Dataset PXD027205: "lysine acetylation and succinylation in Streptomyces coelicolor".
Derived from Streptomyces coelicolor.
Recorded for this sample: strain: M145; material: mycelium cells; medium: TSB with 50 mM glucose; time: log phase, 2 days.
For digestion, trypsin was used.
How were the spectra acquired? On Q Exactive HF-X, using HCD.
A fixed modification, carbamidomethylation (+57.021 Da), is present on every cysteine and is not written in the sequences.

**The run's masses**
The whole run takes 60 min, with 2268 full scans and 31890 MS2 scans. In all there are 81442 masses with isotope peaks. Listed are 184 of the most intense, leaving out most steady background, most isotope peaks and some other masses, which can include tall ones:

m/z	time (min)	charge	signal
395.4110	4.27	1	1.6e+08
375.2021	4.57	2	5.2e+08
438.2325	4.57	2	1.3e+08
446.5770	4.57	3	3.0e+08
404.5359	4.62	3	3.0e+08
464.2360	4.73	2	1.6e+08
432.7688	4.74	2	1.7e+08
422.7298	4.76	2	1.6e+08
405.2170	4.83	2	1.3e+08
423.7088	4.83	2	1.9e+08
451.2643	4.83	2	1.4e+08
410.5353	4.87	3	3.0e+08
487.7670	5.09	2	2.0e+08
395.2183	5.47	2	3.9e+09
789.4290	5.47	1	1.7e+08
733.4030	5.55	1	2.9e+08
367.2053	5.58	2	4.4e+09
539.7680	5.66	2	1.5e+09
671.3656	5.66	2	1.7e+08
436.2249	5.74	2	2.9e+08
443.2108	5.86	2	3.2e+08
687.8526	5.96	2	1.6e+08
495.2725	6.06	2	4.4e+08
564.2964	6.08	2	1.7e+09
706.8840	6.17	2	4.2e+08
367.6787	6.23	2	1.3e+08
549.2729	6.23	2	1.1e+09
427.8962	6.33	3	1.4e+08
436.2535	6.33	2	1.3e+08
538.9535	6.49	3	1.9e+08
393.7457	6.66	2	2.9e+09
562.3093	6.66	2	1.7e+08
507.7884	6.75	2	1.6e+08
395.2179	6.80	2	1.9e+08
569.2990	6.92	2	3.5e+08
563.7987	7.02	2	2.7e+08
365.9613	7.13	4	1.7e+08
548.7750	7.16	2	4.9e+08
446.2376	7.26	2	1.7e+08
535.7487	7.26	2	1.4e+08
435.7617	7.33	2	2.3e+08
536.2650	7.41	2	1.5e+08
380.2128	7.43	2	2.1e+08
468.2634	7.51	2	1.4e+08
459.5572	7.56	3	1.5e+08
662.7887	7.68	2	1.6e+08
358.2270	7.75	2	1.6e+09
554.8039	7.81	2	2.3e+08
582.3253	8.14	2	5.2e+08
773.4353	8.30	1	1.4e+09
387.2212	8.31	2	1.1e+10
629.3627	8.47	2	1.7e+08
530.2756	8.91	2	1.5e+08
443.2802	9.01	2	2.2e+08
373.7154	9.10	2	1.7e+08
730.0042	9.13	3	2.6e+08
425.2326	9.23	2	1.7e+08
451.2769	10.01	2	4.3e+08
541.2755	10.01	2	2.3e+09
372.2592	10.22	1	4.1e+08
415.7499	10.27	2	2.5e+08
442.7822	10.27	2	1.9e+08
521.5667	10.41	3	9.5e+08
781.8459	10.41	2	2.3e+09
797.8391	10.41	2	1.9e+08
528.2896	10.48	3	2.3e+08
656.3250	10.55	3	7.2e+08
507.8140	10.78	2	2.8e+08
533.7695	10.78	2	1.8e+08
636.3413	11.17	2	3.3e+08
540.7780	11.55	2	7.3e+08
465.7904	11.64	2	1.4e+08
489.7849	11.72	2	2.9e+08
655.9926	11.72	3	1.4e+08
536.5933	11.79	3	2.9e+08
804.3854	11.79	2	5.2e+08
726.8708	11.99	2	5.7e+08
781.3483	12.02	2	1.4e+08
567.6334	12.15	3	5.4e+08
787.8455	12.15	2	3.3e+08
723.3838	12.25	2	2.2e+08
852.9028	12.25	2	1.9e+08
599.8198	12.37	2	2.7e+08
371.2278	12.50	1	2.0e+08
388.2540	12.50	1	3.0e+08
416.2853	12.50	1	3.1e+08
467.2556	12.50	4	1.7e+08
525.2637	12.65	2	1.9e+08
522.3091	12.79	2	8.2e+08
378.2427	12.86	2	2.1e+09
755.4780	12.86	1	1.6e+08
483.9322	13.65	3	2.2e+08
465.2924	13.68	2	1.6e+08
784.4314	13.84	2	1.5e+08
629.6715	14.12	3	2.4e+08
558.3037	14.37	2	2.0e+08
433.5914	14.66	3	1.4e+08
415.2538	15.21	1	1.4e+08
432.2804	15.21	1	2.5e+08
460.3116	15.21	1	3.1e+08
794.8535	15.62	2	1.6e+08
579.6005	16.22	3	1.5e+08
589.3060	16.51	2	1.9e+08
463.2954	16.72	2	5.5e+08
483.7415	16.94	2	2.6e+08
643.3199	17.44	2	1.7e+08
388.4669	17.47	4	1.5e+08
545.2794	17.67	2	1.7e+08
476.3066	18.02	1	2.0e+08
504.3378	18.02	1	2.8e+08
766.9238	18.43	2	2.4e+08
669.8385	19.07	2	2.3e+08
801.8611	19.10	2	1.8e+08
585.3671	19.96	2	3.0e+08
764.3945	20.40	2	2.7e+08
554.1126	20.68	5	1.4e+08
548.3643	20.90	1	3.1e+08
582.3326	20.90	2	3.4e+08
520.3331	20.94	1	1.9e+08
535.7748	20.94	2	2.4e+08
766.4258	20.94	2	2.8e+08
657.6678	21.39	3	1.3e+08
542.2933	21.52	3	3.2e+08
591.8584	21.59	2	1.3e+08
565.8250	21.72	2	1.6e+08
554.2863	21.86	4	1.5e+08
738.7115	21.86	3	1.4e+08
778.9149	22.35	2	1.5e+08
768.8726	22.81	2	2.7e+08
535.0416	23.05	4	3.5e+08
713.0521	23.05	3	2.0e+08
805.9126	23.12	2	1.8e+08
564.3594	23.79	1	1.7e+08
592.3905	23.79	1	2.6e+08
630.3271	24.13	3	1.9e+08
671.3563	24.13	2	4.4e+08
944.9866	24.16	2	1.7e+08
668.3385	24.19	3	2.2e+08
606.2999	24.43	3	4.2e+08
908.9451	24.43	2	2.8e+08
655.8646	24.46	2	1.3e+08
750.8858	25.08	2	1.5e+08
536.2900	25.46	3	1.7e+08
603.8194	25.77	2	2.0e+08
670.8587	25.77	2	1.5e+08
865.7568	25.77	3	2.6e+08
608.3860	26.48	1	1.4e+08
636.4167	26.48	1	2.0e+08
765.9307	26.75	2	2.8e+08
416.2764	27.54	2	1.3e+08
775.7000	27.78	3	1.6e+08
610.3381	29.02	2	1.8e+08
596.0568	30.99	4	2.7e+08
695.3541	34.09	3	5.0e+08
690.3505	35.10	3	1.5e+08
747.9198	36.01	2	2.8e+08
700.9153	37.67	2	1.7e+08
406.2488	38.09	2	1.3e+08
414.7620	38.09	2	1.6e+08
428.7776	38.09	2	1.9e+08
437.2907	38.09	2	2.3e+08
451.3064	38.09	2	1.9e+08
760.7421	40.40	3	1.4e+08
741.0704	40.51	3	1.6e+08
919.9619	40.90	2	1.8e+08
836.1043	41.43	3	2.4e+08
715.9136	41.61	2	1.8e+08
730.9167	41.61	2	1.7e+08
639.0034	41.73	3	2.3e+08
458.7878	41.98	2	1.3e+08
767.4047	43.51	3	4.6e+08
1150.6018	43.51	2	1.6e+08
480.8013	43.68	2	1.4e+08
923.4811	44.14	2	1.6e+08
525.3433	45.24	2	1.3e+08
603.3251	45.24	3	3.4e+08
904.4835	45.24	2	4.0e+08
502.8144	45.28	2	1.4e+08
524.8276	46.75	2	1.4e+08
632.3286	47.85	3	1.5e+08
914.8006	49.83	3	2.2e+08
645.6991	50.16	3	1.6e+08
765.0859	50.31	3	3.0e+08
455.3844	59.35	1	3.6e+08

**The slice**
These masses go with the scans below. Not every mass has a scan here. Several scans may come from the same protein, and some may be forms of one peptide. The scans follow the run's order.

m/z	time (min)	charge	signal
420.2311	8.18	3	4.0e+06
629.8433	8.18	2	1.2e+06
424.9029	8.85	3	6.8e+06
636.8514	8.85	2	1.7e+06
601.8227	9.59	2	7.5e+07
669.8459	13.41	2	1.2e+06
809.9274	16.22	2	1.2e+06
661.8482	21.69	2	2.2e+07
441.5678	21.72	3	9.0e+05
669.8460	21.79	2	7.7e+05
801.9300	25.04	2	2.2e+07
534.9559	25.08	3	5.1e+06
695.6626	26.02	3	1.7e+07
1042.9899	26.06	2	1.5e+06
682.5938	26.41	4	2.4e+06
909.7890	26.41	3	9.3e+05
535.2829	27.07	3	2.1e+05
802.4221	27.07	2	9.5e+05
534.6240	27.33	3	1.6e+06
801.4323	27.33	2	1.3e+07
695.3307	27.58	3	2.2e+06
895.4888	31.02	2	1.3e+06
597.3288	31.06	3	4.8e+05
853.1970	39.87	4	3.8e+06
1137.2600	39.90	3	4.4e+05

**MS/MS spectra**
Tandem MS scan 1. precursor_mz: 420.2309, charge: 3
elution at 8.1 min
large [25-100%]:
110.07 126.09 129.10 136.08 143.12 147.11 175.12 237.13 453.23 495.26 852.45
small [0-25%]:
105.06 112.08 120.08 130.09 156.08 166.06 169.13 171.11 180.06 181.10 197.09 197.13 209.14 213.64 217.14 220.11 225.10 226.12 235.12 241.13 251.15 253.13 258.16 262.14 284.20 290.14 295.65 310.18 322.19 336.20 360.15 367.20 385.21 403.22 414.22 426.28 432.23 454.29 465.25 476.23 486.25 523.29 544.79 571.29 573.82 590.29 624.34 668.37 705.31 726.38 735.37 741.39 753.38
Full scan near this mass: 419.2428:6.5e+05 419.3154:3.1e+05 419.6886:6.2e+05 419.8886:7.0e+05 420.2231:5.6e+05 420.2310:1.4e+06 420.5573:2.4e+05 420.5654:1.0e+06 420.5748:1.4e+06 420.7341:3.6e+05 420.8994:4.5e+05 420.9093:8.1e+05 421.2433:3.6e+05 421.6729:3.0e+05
Labelled peaks:
m/z 147.11: y1 +K
m/z 310.18: y2 +Y
m/z 367.20: y3 +G
m/z 523.29: y4 +K(+27.99)
m/z 624.34: y5 +T
m/z 753.38: y6 +E
m/z 852.45: y7 +V
m/z 495.26: y8++ +H
m/z 544.79: y9++ +V
m/z 171.11: b2 +GI
m/z 129.10: y1-H2O
m/z 130.09: y1-NH3
m/z 735.37: y6-H2O
m/z 486.25: y8-H2O++
m/z 143.12: a2
m/z 209.14: internal VH-CO
m/z 237.13: internal VH
m/z 336.20: internal VHV
m/z 465.25: internal VHVE
m/z 110.07: imm(H)
m/z 136.08: imm(Y)
Proposed peptide: GIVHVETK(+27.99)GYK
Match probability: 90%
Also possible: nothing close

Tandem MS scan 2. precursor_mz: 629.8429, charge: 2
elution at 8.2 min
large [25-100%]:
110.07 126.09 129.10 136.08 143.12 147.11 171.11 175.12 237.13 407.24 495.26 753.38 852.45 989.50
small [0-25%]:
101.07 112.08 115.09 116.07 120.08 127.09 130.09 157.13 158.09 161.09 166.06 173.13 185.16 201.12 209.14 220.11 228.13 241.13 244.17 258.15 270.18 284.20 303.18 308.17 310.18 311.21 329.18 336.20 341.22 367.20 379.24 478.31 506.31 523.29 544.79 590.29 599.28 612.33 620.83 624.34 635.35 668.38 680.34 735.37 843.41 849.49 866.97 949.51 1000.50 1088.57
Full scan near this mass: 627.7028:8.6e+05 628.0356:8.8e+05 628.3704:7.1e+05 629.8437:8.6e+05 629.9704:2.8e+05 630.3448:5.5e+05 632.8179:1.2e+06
The same neutral mass as scan 1, at another charge and at about the same time. The peaks in common include that scan's y2, y3, y4, y5, y6, y7, y8++ and y9++.
Labelled peaks:
m/z 147.11: y1 +K
m/z 310.18: y2 +Y
m/z 367.20: y3 +G
m/z 523.29: y4 +K(+27.99)
m/z 624.34: y5 +T
m/z 753.38: y6 +E
m/z 852.45: y7 +V
m/z 989.50: y8 +H
m/z 495.26: y8++
m/z 1088.57: y9 +V
m/z 544.79: y9++
m/z 171.11: b2 +GI
m/z 270.18: b3 +V
m/z 407.24: b4 +H
m/z 506.31: b5 +V
m/z 635.35: b6 +E
m/z 949.51: b9 +TK(+27.99)G
m/z 129.10: y1-H2O
m/z 130.09: y1-NH3
m/z 735.37: y6-H2O
m/z 143.12: a2
m/z 379.24: a4
m/z 478.31: a5
m/z 209.14: internal VH-CO
m/z 237.13: internal VH
m/z 336.20: internal VHV
m/z 110.07: imm(H)
m/z 136.08: imm(Y)
Proposed peptide: GIVHVETK(+27.99)GYK
Match probability: 90%
Also possible: nothing close

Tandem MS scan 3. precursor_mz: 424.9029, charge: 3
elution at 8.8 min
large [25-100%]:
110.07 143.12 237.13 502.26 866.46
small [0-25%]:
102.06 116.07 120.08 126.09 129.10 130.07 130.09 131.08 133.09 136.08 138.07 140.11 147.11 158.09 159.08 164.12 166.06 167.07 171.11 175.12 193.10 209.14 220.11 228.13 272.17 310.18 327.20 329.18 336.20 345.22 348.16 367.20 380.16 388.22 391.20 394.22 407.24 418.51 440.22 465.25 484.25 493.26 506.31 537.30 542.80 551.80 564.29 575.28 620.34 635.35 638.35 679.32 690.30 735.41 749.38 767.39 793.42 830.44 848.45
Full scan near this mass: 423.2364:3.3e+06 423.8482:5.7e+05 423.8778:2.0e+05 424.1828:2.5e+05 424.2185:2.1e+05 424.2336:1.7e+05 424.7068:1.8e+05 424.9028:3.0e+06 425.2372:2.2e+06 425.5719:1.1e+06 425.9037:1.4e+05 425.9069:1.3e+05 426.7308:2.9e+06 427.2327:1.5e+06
Compared with scan 2, this peptide measures about 14.02 Da heavier. Recurring here: that scan's b2, b4, b5, b6, y1, y2 and y3. Shifted by that mass, divided by the ion's charge: scan 2's y4 to 537.30, y5 to 638.35, y6 to 767.39, y7 to 866.46, y8++ to 502.26.
Labelled peaks:
m/z 147.11: y1 +K
m/z 310.18: y2 +Y
m/z 367.20: y3 +G
m/z 537.30: y4 +K(+42.01)
m/z 638.35: y5 +T
m/z 767.39: y6 +E
m/z 866.46: y7 +V
m/z 502.26: y8++ +H
m/z 551.80: y9++ +V
m/z 171.11: b2 +GI
m/z 407.24: b4 +VH
m/z 506.31: b5 +V
m/z 635.35: b6 +E
m/z 129.10: y1-H2O
m/z 130.09: y1-NH3
m/z 620.34: y5-H2O
m/z 749.38: y6-H2O
m/z 848.45: y7-H2O
m/z 493.26: y8-H2O++
m/z 542.80: y9-H2O++
m/z 143.12: a2
m/z 209.14: internal VH-CO
m/z 228.13: internal K(+42.01)G
m/z 237.13: internal VH
m/z 329.18: internal TK(+42.01)G
m/z 336.20: internal VHV
m/z 391.20: internal K(+42.01)GY
m/z 465.25: internal VHVE
m/z 102.06: imm(E)
m/z 110.07: imm(H)
m/z 126.09: imm(K(ac)-NH3)
m/z 136.08: imm(Y)
Proposed peptide: GIVHVETK(+42.01)GYK
Match probability: 99%
Also possible: nothing close

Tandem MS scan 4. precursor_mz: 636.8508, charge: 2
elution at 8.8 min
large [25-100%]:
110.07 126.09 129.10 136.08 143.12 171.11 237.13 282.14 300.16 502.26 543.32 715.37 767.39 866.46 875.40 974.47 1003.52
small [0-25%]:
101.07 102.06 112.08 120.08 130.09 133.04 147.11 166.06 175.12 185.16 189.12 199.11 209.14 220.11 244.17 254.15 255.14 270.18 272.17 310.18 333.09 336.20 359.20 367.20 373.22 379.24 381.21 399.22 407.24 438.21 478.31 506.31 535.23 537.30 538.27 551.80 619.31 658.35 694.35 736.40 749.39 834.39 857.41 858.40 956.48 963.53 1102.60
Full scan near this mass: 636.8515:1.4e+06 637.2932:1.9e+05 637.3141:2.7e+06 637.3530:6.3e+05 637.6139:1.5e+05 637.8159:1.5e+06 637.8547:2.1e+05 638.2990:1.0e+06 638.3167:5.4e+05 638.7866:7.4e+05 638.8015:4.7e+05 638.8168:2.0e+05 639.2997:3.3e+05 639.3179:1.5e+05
The same neutral mass as scan 3, in a different charge state and at about the same time. Shared peaks include scan 3's y1, y2, y3, y4, y6, y7, y8++ and y9++.
Labelled peaks:
m/z 147.11: y1 +K
m/z 310.18: y2 +Y
m/z 367.20: y3 +G
m/z 537.30: y4 +K(+42.01)
m/z 767.39: y6 +ET
m/z 866.46: y7 +V
m/z 1003.52: y8 +H
m/z 502.26: y8++
m/z 1102.60: y9 +V
m/z 551.80: y9++
m/z 171.11: b2 +GI
m/z 270.18: b3 +V
m/z 407.24: b4 +H
m/z 506.31: b5 +V
m/z 736.40: b7 +ET
m/z 963.53: b9 +K(+42.01)G
m/z 129.10: y1-H2O
m/z 130.09: y1-NH3
m/z 749.39: y6-H2O
m/z 143.12: a2
m/z 379.24: a4
m/z 478.31: a5
m/z 209.14: internal VH-CO
m/z 237.13: internal VH
m/z 336.20: internal VHV
m/z 102.06: imm(E)
m/z 110.07: imm(H)
m/z 126.09: imm(K(ac)-NH3)
m/z 136.08: imm(Y)
Proposed peptide: GIVHVETK(+42.01)GYK
Match probability: 99%
Also possible: nothing close

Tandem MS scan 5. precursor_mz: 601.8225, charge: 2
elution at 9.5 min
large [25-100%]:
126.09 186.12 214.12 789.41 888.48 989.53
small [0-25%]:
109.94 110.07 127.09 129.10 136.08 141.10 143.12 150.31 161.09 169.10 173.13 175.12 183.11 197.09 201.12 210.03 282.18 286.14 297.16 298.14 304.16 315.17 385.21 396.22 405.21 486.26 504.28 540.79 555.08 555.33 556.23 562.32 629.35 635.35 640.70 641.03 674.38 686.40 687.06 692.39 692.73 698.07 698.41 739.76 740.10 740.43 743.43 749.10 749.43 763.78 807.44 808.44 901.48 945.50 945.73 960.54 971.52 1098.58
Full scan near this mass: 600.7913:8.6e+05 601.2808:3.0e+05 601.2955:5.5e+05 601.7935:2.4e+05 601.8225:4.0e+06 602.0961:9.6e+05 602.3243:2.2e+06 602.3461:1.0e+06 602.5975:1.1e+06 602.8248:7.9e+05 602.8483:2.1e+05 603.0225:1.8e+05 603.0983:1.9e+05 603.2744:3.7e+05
Labelled peaks:
m/z 175.12: y1 +R
m/z 304.16: y2 +E
m/z 405.21: y3 +T
m/z 504.28: y4 +V
m/z 674.38: y5 +K(+42.01)
m/z 789.41: y6 +D
m/z 888.48: y7 +V
m/z 989.53: y8 +T
m/z 214.12: b2 +NV
m/z 315.17: b3 +T
m/z 971.52: y8-H2O
m/z 197.09: b2-NH3
m/z 297.16: b3-H2O
m/z 298.14: b3-NH3
m/z 396.22: b4-H2O
m/z 186.12: a2
m/z 173.13: internal VT-CO
m/z 183.11: internal VT-H2O
m/z 201.12: internal VT
m/z 286.14: internal DK(+42.01)
m/z 385.21: internal VDK(+42.01)
m/z 486.26: internal TVDK(+42.01)
m/z 126.09: imm(K(ac)-NH3)
m/z 143.12: imm(K(ac))
Proposed peptide: NVTVDK(+42.01)VTER
Match probability: 99%
Also possible: nothing close

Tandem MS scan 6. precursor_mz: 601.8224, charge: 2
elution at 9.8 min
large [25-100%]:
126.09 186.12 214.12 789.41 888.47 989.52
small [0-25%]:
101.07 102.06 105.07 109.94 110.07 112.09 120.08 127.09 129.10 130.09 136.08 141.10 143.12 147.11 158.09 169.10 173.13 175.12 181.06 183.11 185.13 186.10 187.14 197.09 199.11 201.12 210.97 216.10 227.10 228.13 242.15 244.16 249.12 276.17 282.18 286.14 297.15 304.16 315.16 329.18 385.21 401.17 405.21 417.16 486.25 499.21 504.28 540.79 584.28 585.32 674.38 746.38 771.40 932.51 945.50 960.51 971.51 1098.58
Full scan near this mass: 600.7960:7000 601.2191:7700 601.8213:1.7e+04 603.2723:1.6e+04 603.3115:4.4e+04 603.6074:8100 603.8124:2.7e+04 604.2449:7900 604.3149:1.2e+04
Same precursor as scan 5 and at about the same time. The peaks in common include scan 5's y1, y2, y3, y4, y5, y6, y7 and y8.
Labelled peaks:
m/z 175.12: y1 +R
m/z 304.16: y2 +E
m/z 405.21: y3 +T
m/z 504.28: y4 +V
m/z 674.38: y5 +K(+42.01)
m/z 789.41: y6 +D
m/z 888.47: y7 +V
m/z 989.52: y8 +T
m/z 214.12: b2 +NV
m/z 315.16: b3 +T
m/z 158.09: y1-NH3
m/z 329.18: y5-NH3++
m/z 771.40: y6-H2O
m/z 971.51: y8-H2O
m/z 197.09: b2-NH3
m/z 297.15: b3-H2O
m/z 186.12: a2
m/z 173.13: internal VT-CO
m/z 183.11: internal VT-H2O
m/z 201.12: internal VT
m/z 286.14: internal DK(+42.01)
m/z 385.21: internal VDK(+42.01)
m/z 486.25: internal TVDK(+42.01)
m/z 102.06: imm(E)
m/z 112.09: imm(R-NH3)
m/z 126.09: imm(K(ac)-NH3)
m/z 143.12: imm(K(ac))
Proposed peptide: NVTVDK(+42.01)VTER
Match probability: 99%
Also possible: nothing close

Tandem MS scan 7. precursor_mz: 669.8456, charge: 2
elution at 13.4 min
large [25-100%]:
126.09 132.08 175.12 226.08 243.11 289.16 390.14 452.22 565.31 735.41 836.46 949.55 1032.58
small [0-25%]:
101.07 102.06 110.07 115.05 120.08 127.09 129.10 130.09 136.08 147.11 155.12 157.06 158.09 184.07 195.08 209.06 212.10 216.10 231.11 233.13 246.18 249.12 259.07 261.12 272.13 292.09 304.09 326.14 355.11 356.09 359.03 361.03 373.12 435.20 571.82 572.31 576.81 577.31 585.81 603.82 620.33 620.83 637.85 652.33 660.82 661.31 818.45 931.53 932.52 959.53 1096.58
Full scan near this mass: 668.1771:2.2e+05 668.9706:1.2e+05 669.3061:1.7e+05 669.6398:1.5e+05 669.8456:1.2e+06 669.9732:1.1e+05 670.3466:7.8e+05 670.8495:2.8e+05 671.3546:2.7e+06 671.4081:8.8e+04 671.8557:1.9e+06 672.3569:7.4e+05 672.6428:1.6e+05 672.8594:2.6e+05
Labelled peaks:
m/z 175.12: y1 +R
m/z 289.16: y2 +N
m/z 452.22: y3 +Y
m/z 565.31: y4 +L
m/z 735.41: y5 +K(+42.01)
m/z 836.46: y6 +T
m/z 949.55: y7 +L
m/z 1096.58: y8 +M(+15.99)
m/z 243.11: b2 +NQ
m/z 390.14: b3 +M(+15.99)
m/z 158.09: y1-NH3
m/z 272.13: y2-NH3
m/z 435.20: y3-NH3
m/z 818.45: y6-H2O
m/z 931.53: y7-H2O
m/z 932.52: y7-NH3
m/z 1032.58: y8-CH4SO
m/z 603.82: y9-H2O++
m/z 226.08: b2-NH3
m/z 326.14: b3-CH4SO
m/z 373.12: b3-NH3
m/z 637.85: p-CH4SO++
m/z 233.13: internal M(+15.99)L-CO
m/z 261.12: internal M(+15.99)L
m/z 101.07: imm(Q)
m/z 126.09: imm(K(ac)-NH3)
m/z 136.08: imm(Y)
Proposed peptide: NQM(+15.99)LTK(+42.01)LYNR
Match probability: 99%
Also possible: nothing close

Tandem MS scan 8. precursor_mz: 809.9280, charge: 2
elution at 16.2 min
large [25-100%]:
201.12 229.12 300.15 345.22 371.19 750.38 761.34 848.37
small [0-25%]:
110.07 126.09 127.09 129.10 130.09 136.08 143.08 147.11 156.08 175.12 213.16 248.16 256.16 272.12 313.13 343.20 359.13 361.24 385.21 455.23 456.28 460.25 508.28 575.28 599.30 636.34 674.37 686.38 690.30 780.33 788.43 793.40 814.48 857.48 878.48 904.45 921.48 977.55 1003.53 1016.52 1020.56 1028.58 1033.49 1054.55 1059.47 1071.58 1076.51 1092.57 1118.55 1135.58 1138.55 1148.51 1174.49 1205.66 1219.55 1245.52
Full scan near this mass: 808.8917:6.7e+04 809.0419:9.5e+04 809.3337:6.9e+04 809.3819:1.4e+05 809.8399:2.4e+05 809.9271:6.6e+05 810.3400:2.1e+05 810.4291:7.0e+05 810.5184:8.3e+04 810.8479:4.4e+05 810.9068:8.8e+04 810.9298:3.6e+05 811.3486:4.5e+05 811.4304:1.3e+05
Labelled peaks:
m/z 147.11: y1 +K
m/z 248.16: y2 +T
m/z 361.24: y3 +L
m/z 508.28: y4 +M(+15.99)
m/z 636.34: y5 +Q
m/z 750.38: y6 +N
m/z 921.48: y7 +K(+43.01)
m/z 1020.56: y8 +V
m/z 1135.58: y9 +D
m/z 229.12: b2 +VE
m/z 300.15: b3 +A
m/z 371.19: b4 +A
m/z 599.30: b6 +LD
m/z 129.10: y1-H2O
m/z 130.09: y1-NH3
m/z 686.38: y6-CH4SO
m/z 857.48: y7-CH4SO
m/z 904.45: y7-NH3
m/z 1003.53: y8-NH3
m/z 1071.58: y9-CH4SO
m/z 1118.55: y9-NH3
m/z 201.12: a2
m/z 343.20: a4
m/z 143.08: internal AA
m/z 256.16: internal AAL
m/z 272.12: internal EAA
m/z 385.21: internal EAAL
Proposed peptide: VEAALDVK(+43.01)NQM(+15.99)LTK
Match probability: 90%
Also possible: nothing close

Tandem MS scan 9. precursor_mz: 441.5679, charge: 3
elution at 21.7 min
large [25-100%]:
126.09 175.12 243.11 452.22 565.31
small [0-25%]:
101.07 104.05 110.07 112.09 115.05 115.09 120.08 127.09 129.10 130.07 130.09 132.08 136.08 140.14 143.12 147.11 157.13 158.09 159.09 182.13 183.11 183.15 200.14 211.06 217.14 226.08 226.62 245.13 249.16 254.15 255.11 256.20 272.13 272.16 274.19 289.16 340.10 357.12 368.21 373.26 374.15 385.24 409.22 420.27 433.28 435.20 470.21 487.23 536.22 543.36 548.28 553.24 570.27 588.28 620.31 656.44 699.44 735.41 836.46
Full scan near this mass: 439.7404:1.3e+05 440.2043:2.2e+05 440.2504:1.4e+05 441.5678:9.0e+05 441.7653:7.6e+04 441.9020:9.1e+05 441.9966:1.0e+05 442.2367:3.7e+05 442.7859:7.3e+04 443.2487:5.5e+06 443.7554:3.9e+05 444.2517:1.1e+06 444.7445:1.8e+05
Compared with scan 7, this peptide measures about 15.99 Da lighter. Recurring here: that scan's b2, y1, y2, y3, y4, y5 and y6. Shifted by that mass: that scan's b3 to 374.15.
Labelled peaks:
m/z 175.12: y1 +R
m/z 289.16: y2 +N
m/z 452.22: y3 +Y
m/z 226.62: y3++
m/z 565.31: y4 +L
m/z 735.41: y5 +K(+42.01)
m/z 368.21: y5++
m/z 836.46: y6 +T
m/z 243.11: b2 +NQ
m/z 374.15: b3 +M
m/z 487.23: b4 +L
m/z 588.28: b5 +T
m/z 158.09: y1-NH3
m/z 272.13: y2-NH3
m/z 435.20: y3-NH3
m/z 548.28: y4-NH3
m/z 226.08: b2-NH3
m/z 357.12: b3-NH3
m/z 470.21: b4-NH3
m/z 570.27: b5-H2O
m/z 217.14: internal ML-CO
m/z 245.13: internal ML
m/z 254.15: internal TK(+42.01)-H2O
m/z 272.16: internal TK(+42.01)
m/z 385.24: internal LTK(+42.01)
m/z 101.07: imm(Q)
m/z 104.05: imm(M)
m/z 112.09: imm(R-NH3)
m/z 126.09: imm(K(ac)-NH3)
m/z 136.08: imm(Y)
m/z 143.12: imm(K(ac))
Proposed peptide: NQMLTK(+42.01)LYNR
Match probability: 99%
Also possible: nothing close

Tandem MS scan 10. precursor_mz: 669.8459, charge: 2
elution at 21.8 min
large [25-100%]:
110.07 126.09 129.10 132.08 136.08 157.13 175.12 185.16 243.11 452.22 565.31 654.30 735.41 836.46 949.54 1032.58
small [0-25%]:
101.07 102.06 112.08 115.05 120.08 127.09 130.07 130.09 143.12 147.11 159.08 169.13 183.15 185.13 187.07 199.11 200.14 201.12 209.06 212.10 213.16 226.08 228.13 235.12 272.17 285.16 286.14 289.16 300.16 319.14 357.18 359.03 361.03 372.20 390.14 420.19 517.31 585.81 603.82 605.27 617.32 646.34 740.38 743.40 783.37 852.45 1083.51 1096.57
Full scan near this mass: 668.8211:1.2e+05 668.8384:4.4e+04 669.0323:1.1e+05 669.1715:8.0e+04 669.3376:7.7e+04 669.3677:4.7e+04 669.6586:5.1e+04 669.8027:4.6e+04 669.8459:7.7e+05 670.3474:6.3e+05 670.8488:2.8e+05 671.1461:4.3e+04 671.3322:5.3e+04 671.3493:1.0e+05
Same precursor as scan 7, but 8 min later. Shared peaks include that scan's y1, y2, y3, y4, y5, y6, y7 and y8.
Labelled peaks:
m/z 175.12: y1 +R
m/z 289.16: y2 +N
m/z 452.22: y3 +Y
m/z 565.31: y4 +L
m/z 735.41: y5 +K(+42.01)
m/z 836.46: y6 +T
m/z 949.54: y7 +L
m/z 1096.57: y8 +M(+15.99)
m/z 243.11: b2 +NQ
m/z 390.14: b3 +M(+15.99)
m/z 1032.58: y8-CH4SO
m/z 603.82: y9-H2O++
m/z 226.08: b2-NH3
m/z 101.07: imm(Q)
m/z 126.09: imm(K(ac)-NH3)
m/z 136.08: imm(Y)
m/z 143.12: imm(K(ac))
Proposed peptide: NQM(+15.99)LTK(+42.01)LYNR
Match probability: 99%
Also possible: nothing close

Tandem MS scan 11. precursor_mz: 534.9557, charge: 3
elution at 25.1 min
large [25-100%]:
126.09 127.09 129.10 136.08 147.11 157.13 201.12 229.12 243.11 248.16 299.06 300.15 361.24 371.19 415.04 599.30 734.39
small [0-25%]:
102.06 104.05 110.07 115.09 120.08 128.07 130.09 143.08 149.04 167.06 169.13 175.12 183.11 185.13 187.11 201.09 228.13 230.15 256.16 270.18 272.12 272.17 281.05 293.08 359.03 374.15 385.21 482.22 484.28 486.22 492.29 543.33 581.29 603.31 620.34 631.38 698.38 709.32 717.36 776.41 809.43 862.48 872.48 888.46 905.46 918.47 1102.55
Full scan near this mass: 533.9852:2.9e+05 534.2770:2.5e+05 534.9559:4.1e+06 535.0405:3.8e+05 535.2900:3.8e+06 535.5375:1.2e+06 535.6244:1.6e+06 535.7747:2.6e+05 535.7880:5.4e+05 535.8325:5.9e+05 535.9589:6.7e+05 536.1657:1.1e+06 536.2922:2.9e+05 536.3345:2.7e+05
Labelled peaks:
m/z 147.11: y1 +K
m/z 248.16: y2 +T
m/z 361.24: y3 +L
m/z 492.29: y4 +M
m/z 620.34: y5 +Q
m/z 734.39: y6 +N
m/z 229.12: b2 +VE
m/z 300.15: b3 +A
m/z 371.19: b4 +A
m/z 484.28: b5 +L
m/z 599.30: b6 +D
m/z 698.38: b7 +V
m/z 129.10: y1-H2O
m/z 130.09: y1-NH3
m/z 230.15: y2-H2O
m/z 603.31: y5-NH3
m/z 717.36: y6-NH3
m/z 581.29: b6-H2O
m/z 201.12: a2
m/z 115.09: internal AA-CO
m/z 143.08: internal AA
m/z 157.13: internal AL-CO
m/z 185.13: internal AL
m/z 201.09: internal EA
m/z 243.11: internal NQ
m/z 256.16: internal AAL
m/z 270.18: internal VK(+42.01)
m/z 272.12: internal EAA
m/z 374.15: internal NQM
m/z 385.21: internal DVK(+42.01)
m/z 102.06: imm(E)
m/z 104.05: imm(M)
m/z 126.09: imm(K(ac)-NH3)
Proposed peptide: VEAALDVK(+42.01)NQMLTK picked at isotope +1
Match probability: 90%
Also possible: nothing close

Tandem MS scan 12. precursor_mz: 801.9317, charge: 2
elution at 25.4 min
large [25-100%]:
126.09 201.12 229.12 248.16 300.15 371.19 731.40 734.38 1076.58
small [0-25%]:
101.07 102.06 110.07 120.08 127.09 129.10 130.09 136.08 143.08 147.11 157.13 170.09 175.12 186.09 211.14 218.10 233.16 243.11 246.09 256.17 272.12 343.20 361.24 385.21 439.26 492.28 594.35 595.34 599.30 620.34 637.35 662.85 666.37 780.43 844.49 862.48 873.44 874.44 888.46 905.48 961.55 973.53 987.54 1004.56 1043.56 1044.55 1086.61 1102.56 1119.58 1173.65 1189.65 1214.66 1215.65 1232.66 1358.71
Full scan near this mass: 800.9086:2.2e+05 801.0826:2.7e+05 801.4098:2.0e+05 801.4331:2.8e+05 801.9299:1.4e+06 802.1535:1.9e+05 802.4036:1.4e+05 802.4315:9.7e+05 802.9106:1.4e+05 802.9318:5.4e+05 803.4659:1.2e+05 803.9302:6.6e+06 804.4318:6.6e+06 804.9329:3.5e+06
Relative to scan 8, the neutral mass is about 15.99 Da lighter. Recurring here: scan 8's b2, b3, b4, b6, y1, y2 and y3. Shifted by that mass: scan 8's y4 to 492.28, y5 to 620.34, y6 to 734.38, y7 to 905.48, y8 to 1004.56.
Labelled peaks:
m/z 147.11: y1 +K
m/z 248.16: y2 +T
m/z 361.24: y3 +L
m/z 492.28: y4 +M
m/z 620.34: y5 +Q
m/z 734.38: y6 +N
m/z 905.48: y7 +K(+43.01)
m/z 1004.56: y8 +V
m/z 1119.58: y9 +D
m/z 1232.66: y10 +L
m/z 229.12: b2 +VE
m/z 300.15: b3 +A
m/z 371.19: b4 +A
m/z 599.30: b6 +LD
m/z 129.10: y1-H2O
m/z 130.09: y1-NH3
m/z 888.46: y7-NH3
m/z 1102.56: y9-NH3
m/z 1214.66: y10-H2O
m/z 1215.65: y10-NH3
m/z 201.12: a2
m/z 343.20: a4
m/z 143.08: internal AA
m/z 243.11: internal NQ
m/z 256.17: internal AAL
m/z 272.12: internal EAA
m/z 385.21: internal EAAL
m/z 101.07: imm(Q)
m/z 102.06: imm(E)
Proposed peptide: VEAALDVK(+43.01)NQMLTK
Match probability: 90%
Also possible: nothing close

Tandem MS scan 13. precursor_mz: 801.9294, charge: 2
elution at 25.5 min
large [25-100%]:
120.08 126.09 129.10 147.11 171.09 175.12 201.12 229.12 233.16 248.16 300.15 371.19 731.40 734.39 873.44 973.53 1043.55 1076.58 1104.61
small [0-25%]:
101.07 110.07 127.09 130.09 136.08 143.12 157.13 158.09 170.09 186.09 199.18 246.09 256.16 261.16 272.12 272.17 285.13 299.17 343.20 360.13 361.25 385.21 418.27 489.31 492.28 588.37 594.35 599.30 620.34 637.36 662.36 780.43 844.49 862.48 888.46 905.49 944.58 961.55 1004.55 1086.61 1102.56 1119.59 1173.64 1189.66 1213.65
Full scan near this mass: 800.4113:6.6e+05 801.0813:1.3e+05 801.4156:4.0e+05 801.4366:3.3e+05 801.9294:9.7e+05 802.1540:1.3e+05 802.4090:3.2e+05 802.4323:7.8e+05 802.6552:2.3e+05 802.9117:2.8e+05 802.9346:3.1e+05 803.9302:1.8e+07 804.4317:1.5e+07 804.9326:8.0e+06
The same precursor as scan 12 and at about the same time. Recurring here: that scan's y2, y3, y4, y5, y6, y7, y8 and y9.
Labelled peaks:
m/z 147.11: y1 +K
m/z 248.16: y2 +T
m/z 361.25: y3 +L
m/z 492.28: y4 +M
m/z 620.34: y5 +Q
m/z 734.39: y6 +N
m/z 905.49: y7 +K(+43.01)
m/z 1004.55: y8 +V
m/z 1119.59: y9 +D
m/z 229.12: b2 +VE
m/z 300.15: b3 +A
m/z 371.19: b4 +A
m/z 599.30: b6 +LD
m/z 129.10: y1-H2O
m/z 130.09: y1-NH3
m/z 888.46: y7-NH3
m/z 1102.56: y9-NH3
m/z 201.12: a2
m/z 343.20: a4
m/z 256.16: internal AAL
m/z 272.12: internal EAA
m/z 385.21: internal EAAL
m/z 101.07: imm(Q)
Proposed peptide: VEAALDVK(+43.01)NQMLTK
Match probability: 90%
Also possible: nothing close

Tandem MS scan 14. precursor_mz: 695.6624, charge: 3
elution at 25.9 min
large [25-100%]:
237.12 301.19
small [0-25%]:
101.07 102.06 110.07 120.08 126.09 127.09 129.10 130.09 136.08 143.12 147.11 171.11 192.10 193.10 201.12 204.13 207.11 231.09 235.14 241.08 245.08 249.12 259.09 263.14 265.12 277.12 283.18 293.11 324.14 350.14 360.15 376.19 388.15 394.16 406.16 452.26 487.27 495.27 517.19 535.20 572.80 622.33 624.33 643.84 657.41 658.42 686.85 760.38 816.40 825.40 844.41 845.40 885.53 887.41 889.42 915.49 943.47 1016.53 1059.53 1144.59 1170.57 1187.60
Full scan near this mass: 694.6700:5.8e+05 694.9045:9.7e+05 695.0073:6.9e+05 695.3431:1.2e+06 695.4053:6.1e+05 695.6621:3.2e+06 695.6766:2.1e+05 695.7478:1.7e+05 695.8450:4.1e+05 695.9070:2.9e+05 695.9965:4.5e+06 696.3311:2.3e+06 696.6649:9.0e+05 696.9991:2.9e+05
Labelled peaks: no assignments
Proposed peptide: not identified

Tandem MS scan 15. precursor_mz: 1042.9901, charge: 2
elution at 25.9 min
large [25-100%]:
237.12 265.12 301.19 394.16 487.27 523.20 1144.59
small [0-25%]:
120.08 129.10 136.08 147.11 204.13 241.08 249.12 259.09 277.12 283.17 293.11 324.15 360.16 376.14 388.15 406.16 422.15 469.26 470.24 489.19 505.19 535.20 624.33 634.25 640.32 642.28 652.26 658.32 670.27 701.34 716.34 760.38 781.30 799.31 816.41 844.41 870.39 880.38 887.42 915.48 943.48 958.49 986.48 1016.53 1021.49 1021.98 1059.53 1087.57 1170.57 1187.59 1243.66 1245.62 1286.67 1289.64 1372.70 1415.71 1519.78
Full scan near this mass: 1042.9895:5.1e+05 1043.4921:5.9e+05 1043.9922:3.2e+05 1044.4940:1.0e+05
Labelled peaks:
m/z 147.11: y1 +K
m/z 204.13: y2 +G
m/z 301.19: y3 +P
m/z 487.27: y4 +W
m/z 624.33: y5 +H
m/z 958.49: y7 +YK(+43.01)
m/z 1059.53: y8 +T
m/z 1187.59: y10 +GA
m/z 1286.67: y11 +V
m/z 1415.71: y12 +E
m/z 265.12: b2 +TY
m/z 394.16: b3 +E
m/z 523.20: b4 +E
m/z 670.27: b5 +F
m/z 799.31: b6 +E
m/z 129.10: y1-H2O
m/z 283.17: y3-H2O
m/z 469.26: y4-H2O
m/z 470.24: y4-NH3
m/z 1170.57: y10-NH3
m/z 505.19: b4-H2O
m/z 652.26: b5-H2O
m/z 781.30: b6-H2O
m/z 237.12: a2
m/z 642.28: a5
m/z 241.08: internal EE-H2O
m/z 249.12: internal EF-CO
m/z 259.09: internal EE
m/z 277.12: internal EF
m/z 293.11: internal YE
m/z 324.15: internal HW
m/z 388.15: internal EEF-H2O
m/z 406.16: internal EEF
m/z 422.15: internal YEE
m/z 535.20: internal EEFE
m/z 120.08: imm(F)
m/z 136.08: imm(Y)
Proposed peptide: TYEEFEVGATYK(+43.01)HWPGK
Match probability: 75%
Also possible: nothing close

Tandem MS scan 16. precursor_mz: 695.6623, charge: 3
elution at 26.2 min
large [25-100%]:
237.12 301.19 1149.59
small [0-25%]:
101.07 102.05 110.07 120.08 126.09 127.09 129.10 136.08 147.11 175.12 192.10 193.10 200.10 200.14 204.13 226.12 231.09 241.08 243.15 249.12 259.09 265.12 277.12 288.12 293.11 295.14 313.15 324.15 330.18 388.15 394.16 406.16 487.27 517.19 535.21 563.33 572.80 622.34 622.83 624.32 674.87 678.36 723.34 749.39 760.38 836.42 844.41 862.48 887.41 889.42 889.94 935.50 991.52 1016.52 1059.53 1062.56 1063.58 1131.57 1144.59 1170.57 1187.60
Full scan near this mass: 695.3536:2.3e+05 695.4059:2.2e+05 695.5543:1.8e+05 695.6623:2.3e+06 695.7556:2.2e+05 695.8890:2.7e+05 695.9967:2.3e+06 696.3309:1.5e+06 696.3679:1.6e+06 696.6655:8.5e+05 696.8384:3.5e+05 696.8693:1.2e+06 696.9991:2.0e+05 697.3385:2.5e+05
Labelled peaks: no assignments
Proposed peptide: none found

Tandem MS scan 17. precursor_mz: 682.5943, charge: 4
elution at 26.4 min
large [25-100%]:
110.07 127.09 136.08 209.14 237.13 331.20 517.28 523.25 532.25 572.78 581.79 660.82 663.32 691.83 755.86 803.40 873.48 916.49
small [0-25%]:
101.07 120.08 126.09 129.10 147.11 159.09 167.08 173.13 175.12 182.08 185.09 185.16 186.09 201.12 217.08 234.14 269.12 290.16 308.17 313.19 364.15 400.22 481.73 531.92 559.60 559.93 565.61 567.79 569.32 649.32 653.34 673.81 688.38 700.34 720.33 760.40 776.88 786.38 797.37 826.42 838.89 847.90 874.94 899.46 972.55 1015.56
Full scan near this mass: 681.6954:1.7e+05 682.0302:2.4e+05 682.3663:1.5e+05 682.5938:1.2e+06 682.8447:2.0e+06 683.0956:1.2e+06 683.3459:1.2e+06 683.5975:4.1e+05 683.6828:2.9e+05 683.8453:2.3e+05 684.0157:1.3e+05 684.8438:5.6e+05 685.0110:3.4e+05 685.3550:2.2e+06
Labelled peaks:
m/z 147.11: y1 +K
m/z 234.14: y2 +S
m/z 331.20: y3 +P
m/z 517.28: y4 +W
m/z 688.38: y5 +K(+43.01)
m/z 803.40: y6 +D
m/z 916.49: y7 +L
m/z 1015.56: y8 +V
m/z 237.13: b2 +HV
m/z 308.17: b3 +A
m/z 653.34: b6 +PTF
m/z 481.73: b9++ +HGD
m/z 532.25: b10++ +T
m/z 581.79: b11++ +V
m/z 663.32: b12++ +Y
m/z 691.83: b13++ +G
m/z 755.86: b14++ +Q
m/z 129.10: y1-H2O
m/z 313.19: y3-H2O
m/z 786.38: y6-NH3
m/z 899.46: y7-NH3
m/z 874.94: y15-NH3++
m/z 290.16: b3-H2O
m/z 523.25: b10-H2O++
m/z 572.78: b11-H2O++
m/z 797.37: b15-H2O++
m/z 847.90: b16-H2O++
m/z 209.14: a2
m/z 167.08: internal PS-H2O
m/z 173.13: internal TV-CO
m/z 185.09: internal PS
m/z 186.09: internal GQ
m/z 201.12: internal TV
m/z 217.08: internal DT
m/z 400.22: internal LDK(+43.01)
m/z 101.07: imm(Q)
m/z 110.07: imm(H)
m/z 120.08: imm(F)
m/z 136.08: imm(Y)
m/z 159.09: imm(W)
Proposed peptide: HVAPTFHGDTVYGQTTVLDK(+43.01)WPSK
Match probability: 90%
Also possible: nothing close

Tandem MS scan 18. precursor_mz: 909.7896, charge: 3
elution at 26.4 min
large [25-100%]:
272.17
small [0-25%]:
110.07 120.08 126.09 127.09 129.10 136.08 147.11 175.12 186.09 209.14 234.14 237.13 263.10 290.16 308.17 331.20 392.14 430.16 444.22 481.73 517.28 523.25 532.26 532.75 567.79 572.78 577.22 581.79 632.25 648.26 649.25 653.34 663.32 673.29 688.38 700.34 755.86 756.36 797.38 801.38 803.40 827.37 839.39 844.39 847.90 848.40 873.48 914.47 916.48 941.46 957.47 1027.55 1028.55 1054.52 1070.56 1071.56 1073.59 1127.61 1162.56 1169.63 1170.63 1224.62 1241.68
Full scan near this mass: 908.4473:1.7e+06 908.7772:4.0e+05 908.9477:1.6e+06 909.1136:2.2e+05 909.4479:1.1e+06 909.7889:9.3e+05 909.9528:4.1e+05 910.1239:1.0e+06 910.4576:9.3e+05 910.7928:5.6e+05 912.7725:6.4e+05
Same neutral mass as scan 17, in a different charge state and at about the same time. Shared peaks include that scan's b14++, y1, y2, y3, y4, y5, y6 and y7.
Labelled peaks:
m/z 147.11: y1 +K
m/z 234.14: y2 +S
m/z 331.20: y3 +P
m/z 517.28: y4 +W
m/z 688.38: y5 +K(+43.01)
m/z 803.40: y6 +D
m/z 916.48: y7 +L
m/z 237.13: b2 +HV
m/z 308.17: b3 +A
m/z 653.34: b6 +PTF
m/z 481.73: b9++ +HGD
m/z 532.26: b10++ +T
m/z 1162.56: b11 +V
m/z 581.79: b11++
m/z 663.32: b12++ +Y
m/z 755.86: b14++ +GQ
m/z 129.10: y1-H2O
m/z 290.16: b3-H2O
m/z 523.25: b10-H2O++
m/z 572.78: b11-H2O++
m/z 797.38: b15-H2O++
m/z 847.90: b16-H2O++
m/z 848.40: b16-NH3++
m/z 209.14: a2
m/z 186.09: internal GQ
m/z 110.07: imm(H)
m/z 120.08: imm(F)
m/z 136.08: imm(Y)
m/z 756.36: b14++ M+1
Proposed peptide: HVAPTFHGDTVYGQTTVLDK(+43.01)WPSK
Match probability: 90%
Also possible: nothing close

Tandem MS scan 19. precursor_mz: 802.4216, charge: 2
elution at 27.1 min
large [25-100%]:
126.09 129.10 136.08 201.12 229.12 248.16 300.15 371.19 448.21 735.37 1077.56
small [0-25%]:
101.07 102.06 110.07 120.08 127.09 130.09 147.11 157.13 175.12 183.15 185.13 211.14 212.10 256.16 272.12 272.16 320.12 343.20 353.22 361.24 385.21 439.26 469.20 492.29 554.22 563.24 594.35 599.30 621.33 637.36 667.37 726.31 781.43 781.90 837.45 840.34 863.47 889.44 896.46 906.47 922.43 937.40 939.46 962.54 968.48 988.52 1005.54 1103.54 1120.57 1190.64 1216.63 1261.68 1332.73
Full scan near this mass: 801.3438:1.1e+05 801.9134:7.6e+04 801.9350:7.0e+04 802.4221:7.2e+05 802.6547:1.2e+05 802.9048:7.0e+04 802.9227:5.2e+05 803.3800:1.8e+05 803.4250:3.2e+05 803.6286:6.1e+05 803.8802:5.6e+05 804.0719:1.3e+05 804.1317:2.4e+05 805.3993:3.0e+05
Compared with scan 8, this peptide measures about 15.01 Da lighter. Shared peaks include scan 8's b2, b3, b4, b6, y1, y2 and y3. Shifted by that mass: scan 8's y7 to 906.47, y8 to 1005.54, y9 to 1120.57.
Labelled peaks:
m/z 147.11: y1 +K
m/z 248.16: y2 +T
m/z 361.24: y3 +L
m/z 906.47: y7
m/z 1005.54: y8 +V
m/z 1120.57: y9 +D
m/z 229.12: b2 +VE
m/z 300.15: b3 +A
m/z 371.19: b4 +A
m/z 599.30: b6 +LD
m/z 129.10: y1-H2O
m/z 130.09: y1-NH3
m/z 889.44: y7-NH3
m/z 988.52: y8-NH3
m/z 1103.54: y9-NH3
m/z 1216.63: y10-NH3
m/z 201.12: a2
m/z 272.16: a3
m/z 343.20: a4
m/z 157.13: internal AL-CO
m/z 185.13: internal AL
m/z 256.16: internal VK(+27.99)
m/z 272.12: internal EAA
m/z 385.21: internal EAAL
m/z 101.07: imm(Q)
m/z 102.06: imm(E)
Proposed peptide: VEAALDVK(+27.99)NQM(+15.99)LTK
Match probability: 90%
Also possible: nothing close

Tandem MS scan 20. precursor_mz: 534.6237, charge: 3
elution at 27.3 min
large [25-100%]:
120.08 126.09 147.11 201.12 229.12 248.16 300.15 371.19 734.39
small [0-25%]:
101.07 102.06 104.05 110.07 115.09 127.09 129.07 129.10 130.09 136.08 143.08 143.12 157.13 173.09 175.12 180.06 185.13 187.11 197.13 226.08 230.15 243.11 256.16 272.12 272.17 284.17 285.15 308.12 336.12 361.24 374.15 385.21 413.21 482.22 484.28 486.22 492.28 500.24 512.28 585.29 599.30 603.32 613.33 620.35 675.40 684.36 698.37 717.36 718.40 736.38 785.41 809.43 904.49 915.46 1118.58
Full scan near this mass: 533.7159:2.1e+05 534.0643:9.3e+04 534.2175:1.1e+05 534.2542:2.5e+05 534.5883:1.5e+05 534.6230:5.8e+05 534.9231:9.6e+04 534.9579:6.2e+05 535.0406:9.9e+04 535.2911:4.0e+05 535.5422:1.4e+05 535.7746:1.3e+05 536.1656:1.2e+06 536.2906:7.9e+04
Relative to scan 13, this peptide measures about 0.99 Da lighter. The peaks in common include that scan's b4, b6, y1, y2, y3, y4, y5 and y6. Shifted by that mass: scan 13's y7 to 904.49, y9 to 1118.58.
Labelled peaks:
m/z 147.11: y1 +K
m/z 248.16: y2 +T
m/z 361.24: y3 +L
m/z 492.28: y4 +M
m/z 620.35: y5 +Q
m/z 734.39: y6 +N
m/z 904.49: y7 +K(+42.01)
m/z 1118.58: y9 +DV
m/z 229.12: b2 +VE
m/z 300.15: b3 +A
m/z 371.19: b4 +A
m/z 484.28: b5 +L
m/z 599.30: b6 +D
m/z 698.37: b7 +V
m/z 129.10: y1-H2O
m/z 130.09: y1-NH3
m/z 230.15: y2-H2O
m/z 603.32: y5-NH3
m/z 717.36: y6-NH3
m/z 201.12: a2
m/z 115.09: internal AA-CO
m/z 143.08: internal AA
m/z 157.13: internal AL-CO
m/z 185.13: internal AL
m/z 243.11: internal NQ
m/z 256.16: internal AAL
m/z 272.12: internal EAA
m/z 285.15: internal K(+42.01)N
m/z 374.15: internal NQM
m/z 385.21: internal DVK(+42.01)
m/z 413.21: internal K(+42.01)NQ
m/z 512.28: internal VK(+42.01)NQ
m/z 101.07: imm(Q)
m/z 102.06: imm(E)
m/z 104.05: imm(M)
m/z 126.09: imm(K(ac)-NH3)
m/z 143.12: imm(K(ac))
Proposed peptide: VEAALDVK(+42.01)NQMLTK
Match probability: 99%
Also possible: nothing close

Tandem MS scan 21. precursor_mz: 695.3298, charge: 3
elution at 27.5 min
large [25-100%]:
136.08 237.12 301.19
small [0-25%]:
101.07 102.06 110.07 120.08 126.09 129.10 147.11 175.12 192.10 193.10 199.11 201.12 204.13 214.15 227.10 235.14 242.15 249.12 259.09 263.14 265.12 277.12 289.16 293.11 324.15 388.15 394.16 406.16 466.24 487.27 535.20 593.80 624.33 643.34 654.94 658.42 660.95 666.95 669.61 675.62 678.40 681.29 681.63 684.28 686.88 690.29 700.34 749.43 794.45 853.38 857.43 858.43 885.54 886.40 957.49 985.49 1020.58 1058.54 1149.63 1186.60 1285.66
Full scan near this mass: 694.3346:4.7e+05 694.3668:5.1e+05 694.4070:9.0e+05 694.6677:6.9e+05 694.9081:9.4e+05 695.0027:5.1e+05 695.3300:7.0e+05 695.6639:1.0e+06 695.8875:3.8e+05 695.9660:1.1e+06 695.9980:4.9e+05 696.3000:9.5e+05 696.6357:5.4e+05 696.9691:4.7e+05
Labelled peaks:
m/z 147.11: y1 +K
m/z 204.13: y2 +G
m/z 301.19: y3 +P
m/z 487.27: y4 +W
m/z 624.33: y5 +H
m/z 957.49: y7 +YK(+42.01)
m/z 1058.54: y8 +T
m/z 1186.60: y10 +GA
m/z 593.80: y10++
m/z 1285.66: y11 +V
m/z 643.34: y11++
m/z 265.12: b2 +TY
m/z 394.16: b3 +E
m/z 129.10: y1-H2O
m/z 237.12: a2
m/z 249.12: internal EF-CO
m/z 277.12: internal EF
m/z 293.11: internal YE
m/z 324.15: internal HW
m/z 388.15: internal EEF-H2O
m/z 406.16: internal EEF
m/z 535.20: internal EEFE
m/z 102.06: imm(E)
m/z 110.07: imm(H)
m/z 120.08: imm(F)
m/z 126.09: imm(K(ac)-NH3)
m/z 136.08: imm(Y)
Proposed peptide: TYEEFEVGATYK(+42.01)HWPGK
Match probability: 99%
Also possible: nothing close

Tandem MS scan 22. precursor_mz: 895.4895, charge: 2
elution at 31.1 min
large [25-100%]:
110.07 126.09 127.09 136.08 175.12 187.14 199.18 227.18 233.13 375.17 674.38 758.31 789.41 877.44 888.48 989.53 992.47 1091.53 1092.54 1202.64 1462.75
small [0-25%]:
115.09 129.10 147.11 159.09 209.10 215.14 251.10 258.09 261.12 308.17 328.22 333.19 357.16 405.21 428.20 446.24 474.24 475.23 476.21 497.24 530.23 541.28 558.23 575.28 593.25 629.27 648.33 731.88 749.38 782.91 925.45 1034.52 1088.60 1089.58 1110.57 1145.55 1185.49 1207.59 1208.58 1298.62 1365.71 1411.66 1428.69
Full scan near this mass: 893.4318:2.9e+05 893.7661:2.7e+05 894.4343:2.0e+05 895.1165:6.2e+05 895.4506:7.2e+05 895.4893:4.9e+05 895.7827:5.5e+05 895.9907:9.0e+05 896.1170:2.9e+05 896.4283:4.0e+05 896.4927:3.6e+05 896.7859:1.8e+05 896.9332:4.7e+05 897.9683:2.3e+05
Compared with scan 5, this peptide measures about 587.33 Da heavier. Recurring here: that scan's y1, y3, y5, y6, y7 and y8.
Labelled peaks:
m/z 175.12: y1 +R
m/z 405.21: y3 +TE
m/z 674.38: y5 +K(+42.01)V
m/z 789.41: y6 +D
m/z 888.48: y7 +V
m/z 989.53: y8 +T
m/z 1088.60: y9 +V
m/z 1202.64: y10 +N
m/z 1365.71: y11 +Y
m/z 1462.75: y12 +P
m/z 731.88: y12++
m/z 227.18: b2 +II
m/z 328.22: b3 +T
m/z 199.18: a2
m/z 375.17: internal PYN
m/z 474.24: internal PYNV
m/z 476.21: internal TPYN
m/z 575.28: internal PYNVT
m/z 126.09: imm(K(ac)-NH3)
m/z 136.08: imm(Y)
Proposed peptide: IITPYNVTVDK(+42.01)VTER
Match probability: 99%
Also possible: nothing close

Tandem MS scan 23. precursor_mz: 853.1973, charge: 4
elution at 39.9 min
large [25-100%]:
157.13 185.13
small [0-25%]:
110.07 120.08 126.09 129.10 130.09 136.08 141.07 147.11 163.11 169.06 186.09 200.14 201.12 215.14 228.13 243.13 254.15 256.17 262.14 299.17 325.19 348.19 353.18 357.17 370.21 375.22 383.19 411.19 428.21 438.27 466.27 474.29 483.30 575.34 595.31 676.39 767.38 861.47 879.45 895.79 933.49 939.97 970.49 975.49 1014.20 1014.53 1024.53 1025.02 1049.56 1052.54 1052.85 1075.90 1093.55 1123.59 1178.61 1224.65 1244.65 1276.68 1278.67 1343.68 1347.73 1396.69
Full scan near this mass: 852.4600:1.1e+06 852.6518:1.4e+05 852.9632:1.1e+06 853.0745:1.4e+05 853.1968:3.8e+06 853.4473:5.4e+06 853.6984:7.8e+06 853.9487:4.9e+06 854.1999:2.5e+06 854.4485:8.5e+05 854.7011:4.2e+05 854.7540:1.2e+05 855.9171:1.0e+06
Labelled peaks:
m/z 147.11: y1 +K
m/z 262.14: y2 +D
m/z 375.22: y3 +L
m/z 474.29: y4 +V
m/z 575.34: y5 +T
m/z 676.39: y6 +T
m/z 861.47: y8 +GQ
m/z 1024.53: y9 +Y
m/z 1123.59: y10 +V
m/z 1224.65: y11 +T
m/z 1396.69: y13 +GD
m/z 767.38: y14++ +H
m/z 939.97: y17++ +PTF
m/z 975.49: y18++ +A
m/z 1025.02: y19++ +V
m/z 1178.61: y21++ +K(+42.01)H
m/z 1278.67: y23++ +SL
m/z 895.79: y24+++ +E
m/z 933.49: y25+++ +I
m/z 1014.20: y27+++ +LE
m/z 185.13: b2 +AI
m/z 256.17: b3 +A
m/z 370.21: b4 +N
m/z 483.30: b5 +L
m/z 129.10: y1-H2O
m/z 130.09: y1-NH3
m/z 353.18: b4-NH3
m/z 466.27: b5-NH3
m/z 595.31: b6-NH3
m/z 157.13: a2
m/z 186.09: internal AN
m/z 200.14: internal NL-CO
m/z 201.12: internal SL
m/z 215.14: internal LE-CO
m/z 228.13: internal NL
m/z 243.13: internal LE
m/z 299.17: internal IAN
m/z 357.17: internal NLE
m/z 428.21: internal ANLE
m/z 110.07: imm(H)
m/z 120.08: imm(F)
m/z 126.09: imm(K(ac)-NH3)
m/z 136.08: imm(Y)
m/z 1014.53: y27+++ M+1
Proposed peptide: AIANLEIESLK(+42.01)HVAPTFHGDTVYGQTTVLDK
Match probability: 99%
Also possible: nothing close

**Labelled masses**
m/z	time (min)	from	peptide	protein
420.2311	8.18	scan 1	GIVHVETK(+27.99)GYK	MaoC family dehydratase (Q9ZBK4)
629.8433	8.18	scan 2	GIVHVETK(+27.99)GYK	MaoC family dehydratase (Q9ZBK4)
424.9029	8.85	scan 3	GIVHVETK(+42.01)GYK	MaoC family dehydratase (Q9ZBK4)
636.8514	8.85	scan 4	GIVHVETK(+42.01)GYK	MaoC family dehydratase (Q9ZBK4)
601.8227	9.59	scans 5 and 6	NVTVDK(+42.01)VTER	purA
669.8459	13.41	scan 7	NQM(+15.99)LTK(+42.01)LYNR	purA
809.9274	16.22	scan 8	VEAALDVK(+43.01)NQM(+15.99)LTK	purA
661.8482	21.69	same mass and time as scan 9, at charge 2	NQMLTK(+42.01)LYNR	purA
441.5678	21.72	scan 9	NQMLTK(+42.01)LYNR	purA
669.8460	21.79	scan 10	NQM(+15.99)LTK(+42.01)LYNR	purA
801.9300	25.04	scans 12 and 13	VEAALDVK(+43.01)NQMLTK	purA
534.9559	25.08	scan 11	VEAALDVK(+42.01)NQMLTK picked at isotope +1	purA
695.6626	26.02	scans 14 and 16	unlabelled	-
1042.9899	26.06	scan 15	TYEEFEVGATYK(+43.01)HWPGK (uncertain)	MaoC family dehydratase (Q9ZBK4), if the peptide is right
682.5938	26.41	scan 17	HVAPTFHGDTVYGQTTVLDK(+43.01)WPSK	MaoC family dehydratase (Q9ZBK4)
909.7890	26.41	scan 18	HVAPTFHGDTVYGQTTVLDK(+43.01)WPSK	MaoC family dehydratase (Q9ZBK4)
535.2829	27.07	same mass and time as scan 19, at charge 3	VEAALDVK(+27.99)NQM(+15.99)LTK	purA
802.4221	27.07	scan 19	VEAALDVK(+27.99)NQM(+15.99)LTK	purA
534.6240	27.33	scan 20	VEAALDVK(+42.01)NQMLTK	purA
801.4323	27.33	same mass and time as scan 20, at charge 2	VEAALDVK(+42.01)NQMLTK	purA
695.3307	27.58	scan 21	TYEEFEVGATYK(+42.01)HWPGK	MaoC family dehydratase (Q9ZBK4)
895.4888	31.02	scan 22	IITPYNVTVDK(+42.01)VTER	purA
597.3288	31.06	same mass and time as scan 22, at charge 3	IITPYNVTVDK(+42.01)VTER	purA
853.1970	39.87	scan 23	AIANLEIESLK(+42.01)HVAPTFHGDTVYGQTTVLDK	MaoC family dehydratase (Q9ZBK4)
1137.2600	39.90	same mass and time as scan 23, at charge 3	AIANLEIESLK(+42.01)HVAPTFHGDTVYGQTTVLDK	MaoC family dehydratase (Q9ZBK4)

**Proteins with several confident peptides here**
- Scans 1, 2, 3, 4, 17, 18, 21 and 23: 4 peptides of MaoC family dehydratase (SCO6470, Q9ZBK4). These scans cover residues 6-22, 81-115 and 121-131 of its 170 residues. Scan 15 may belong here too.
- Scans 5, 6, 7, 8, 9, 10, 11, 12, 13, 19, 20 and 22: 4 peptides of Adenylosuccinate synthetase (purA, Q9X8P6). These scans cover residues 104-118 and 160-177 of its 427 residues.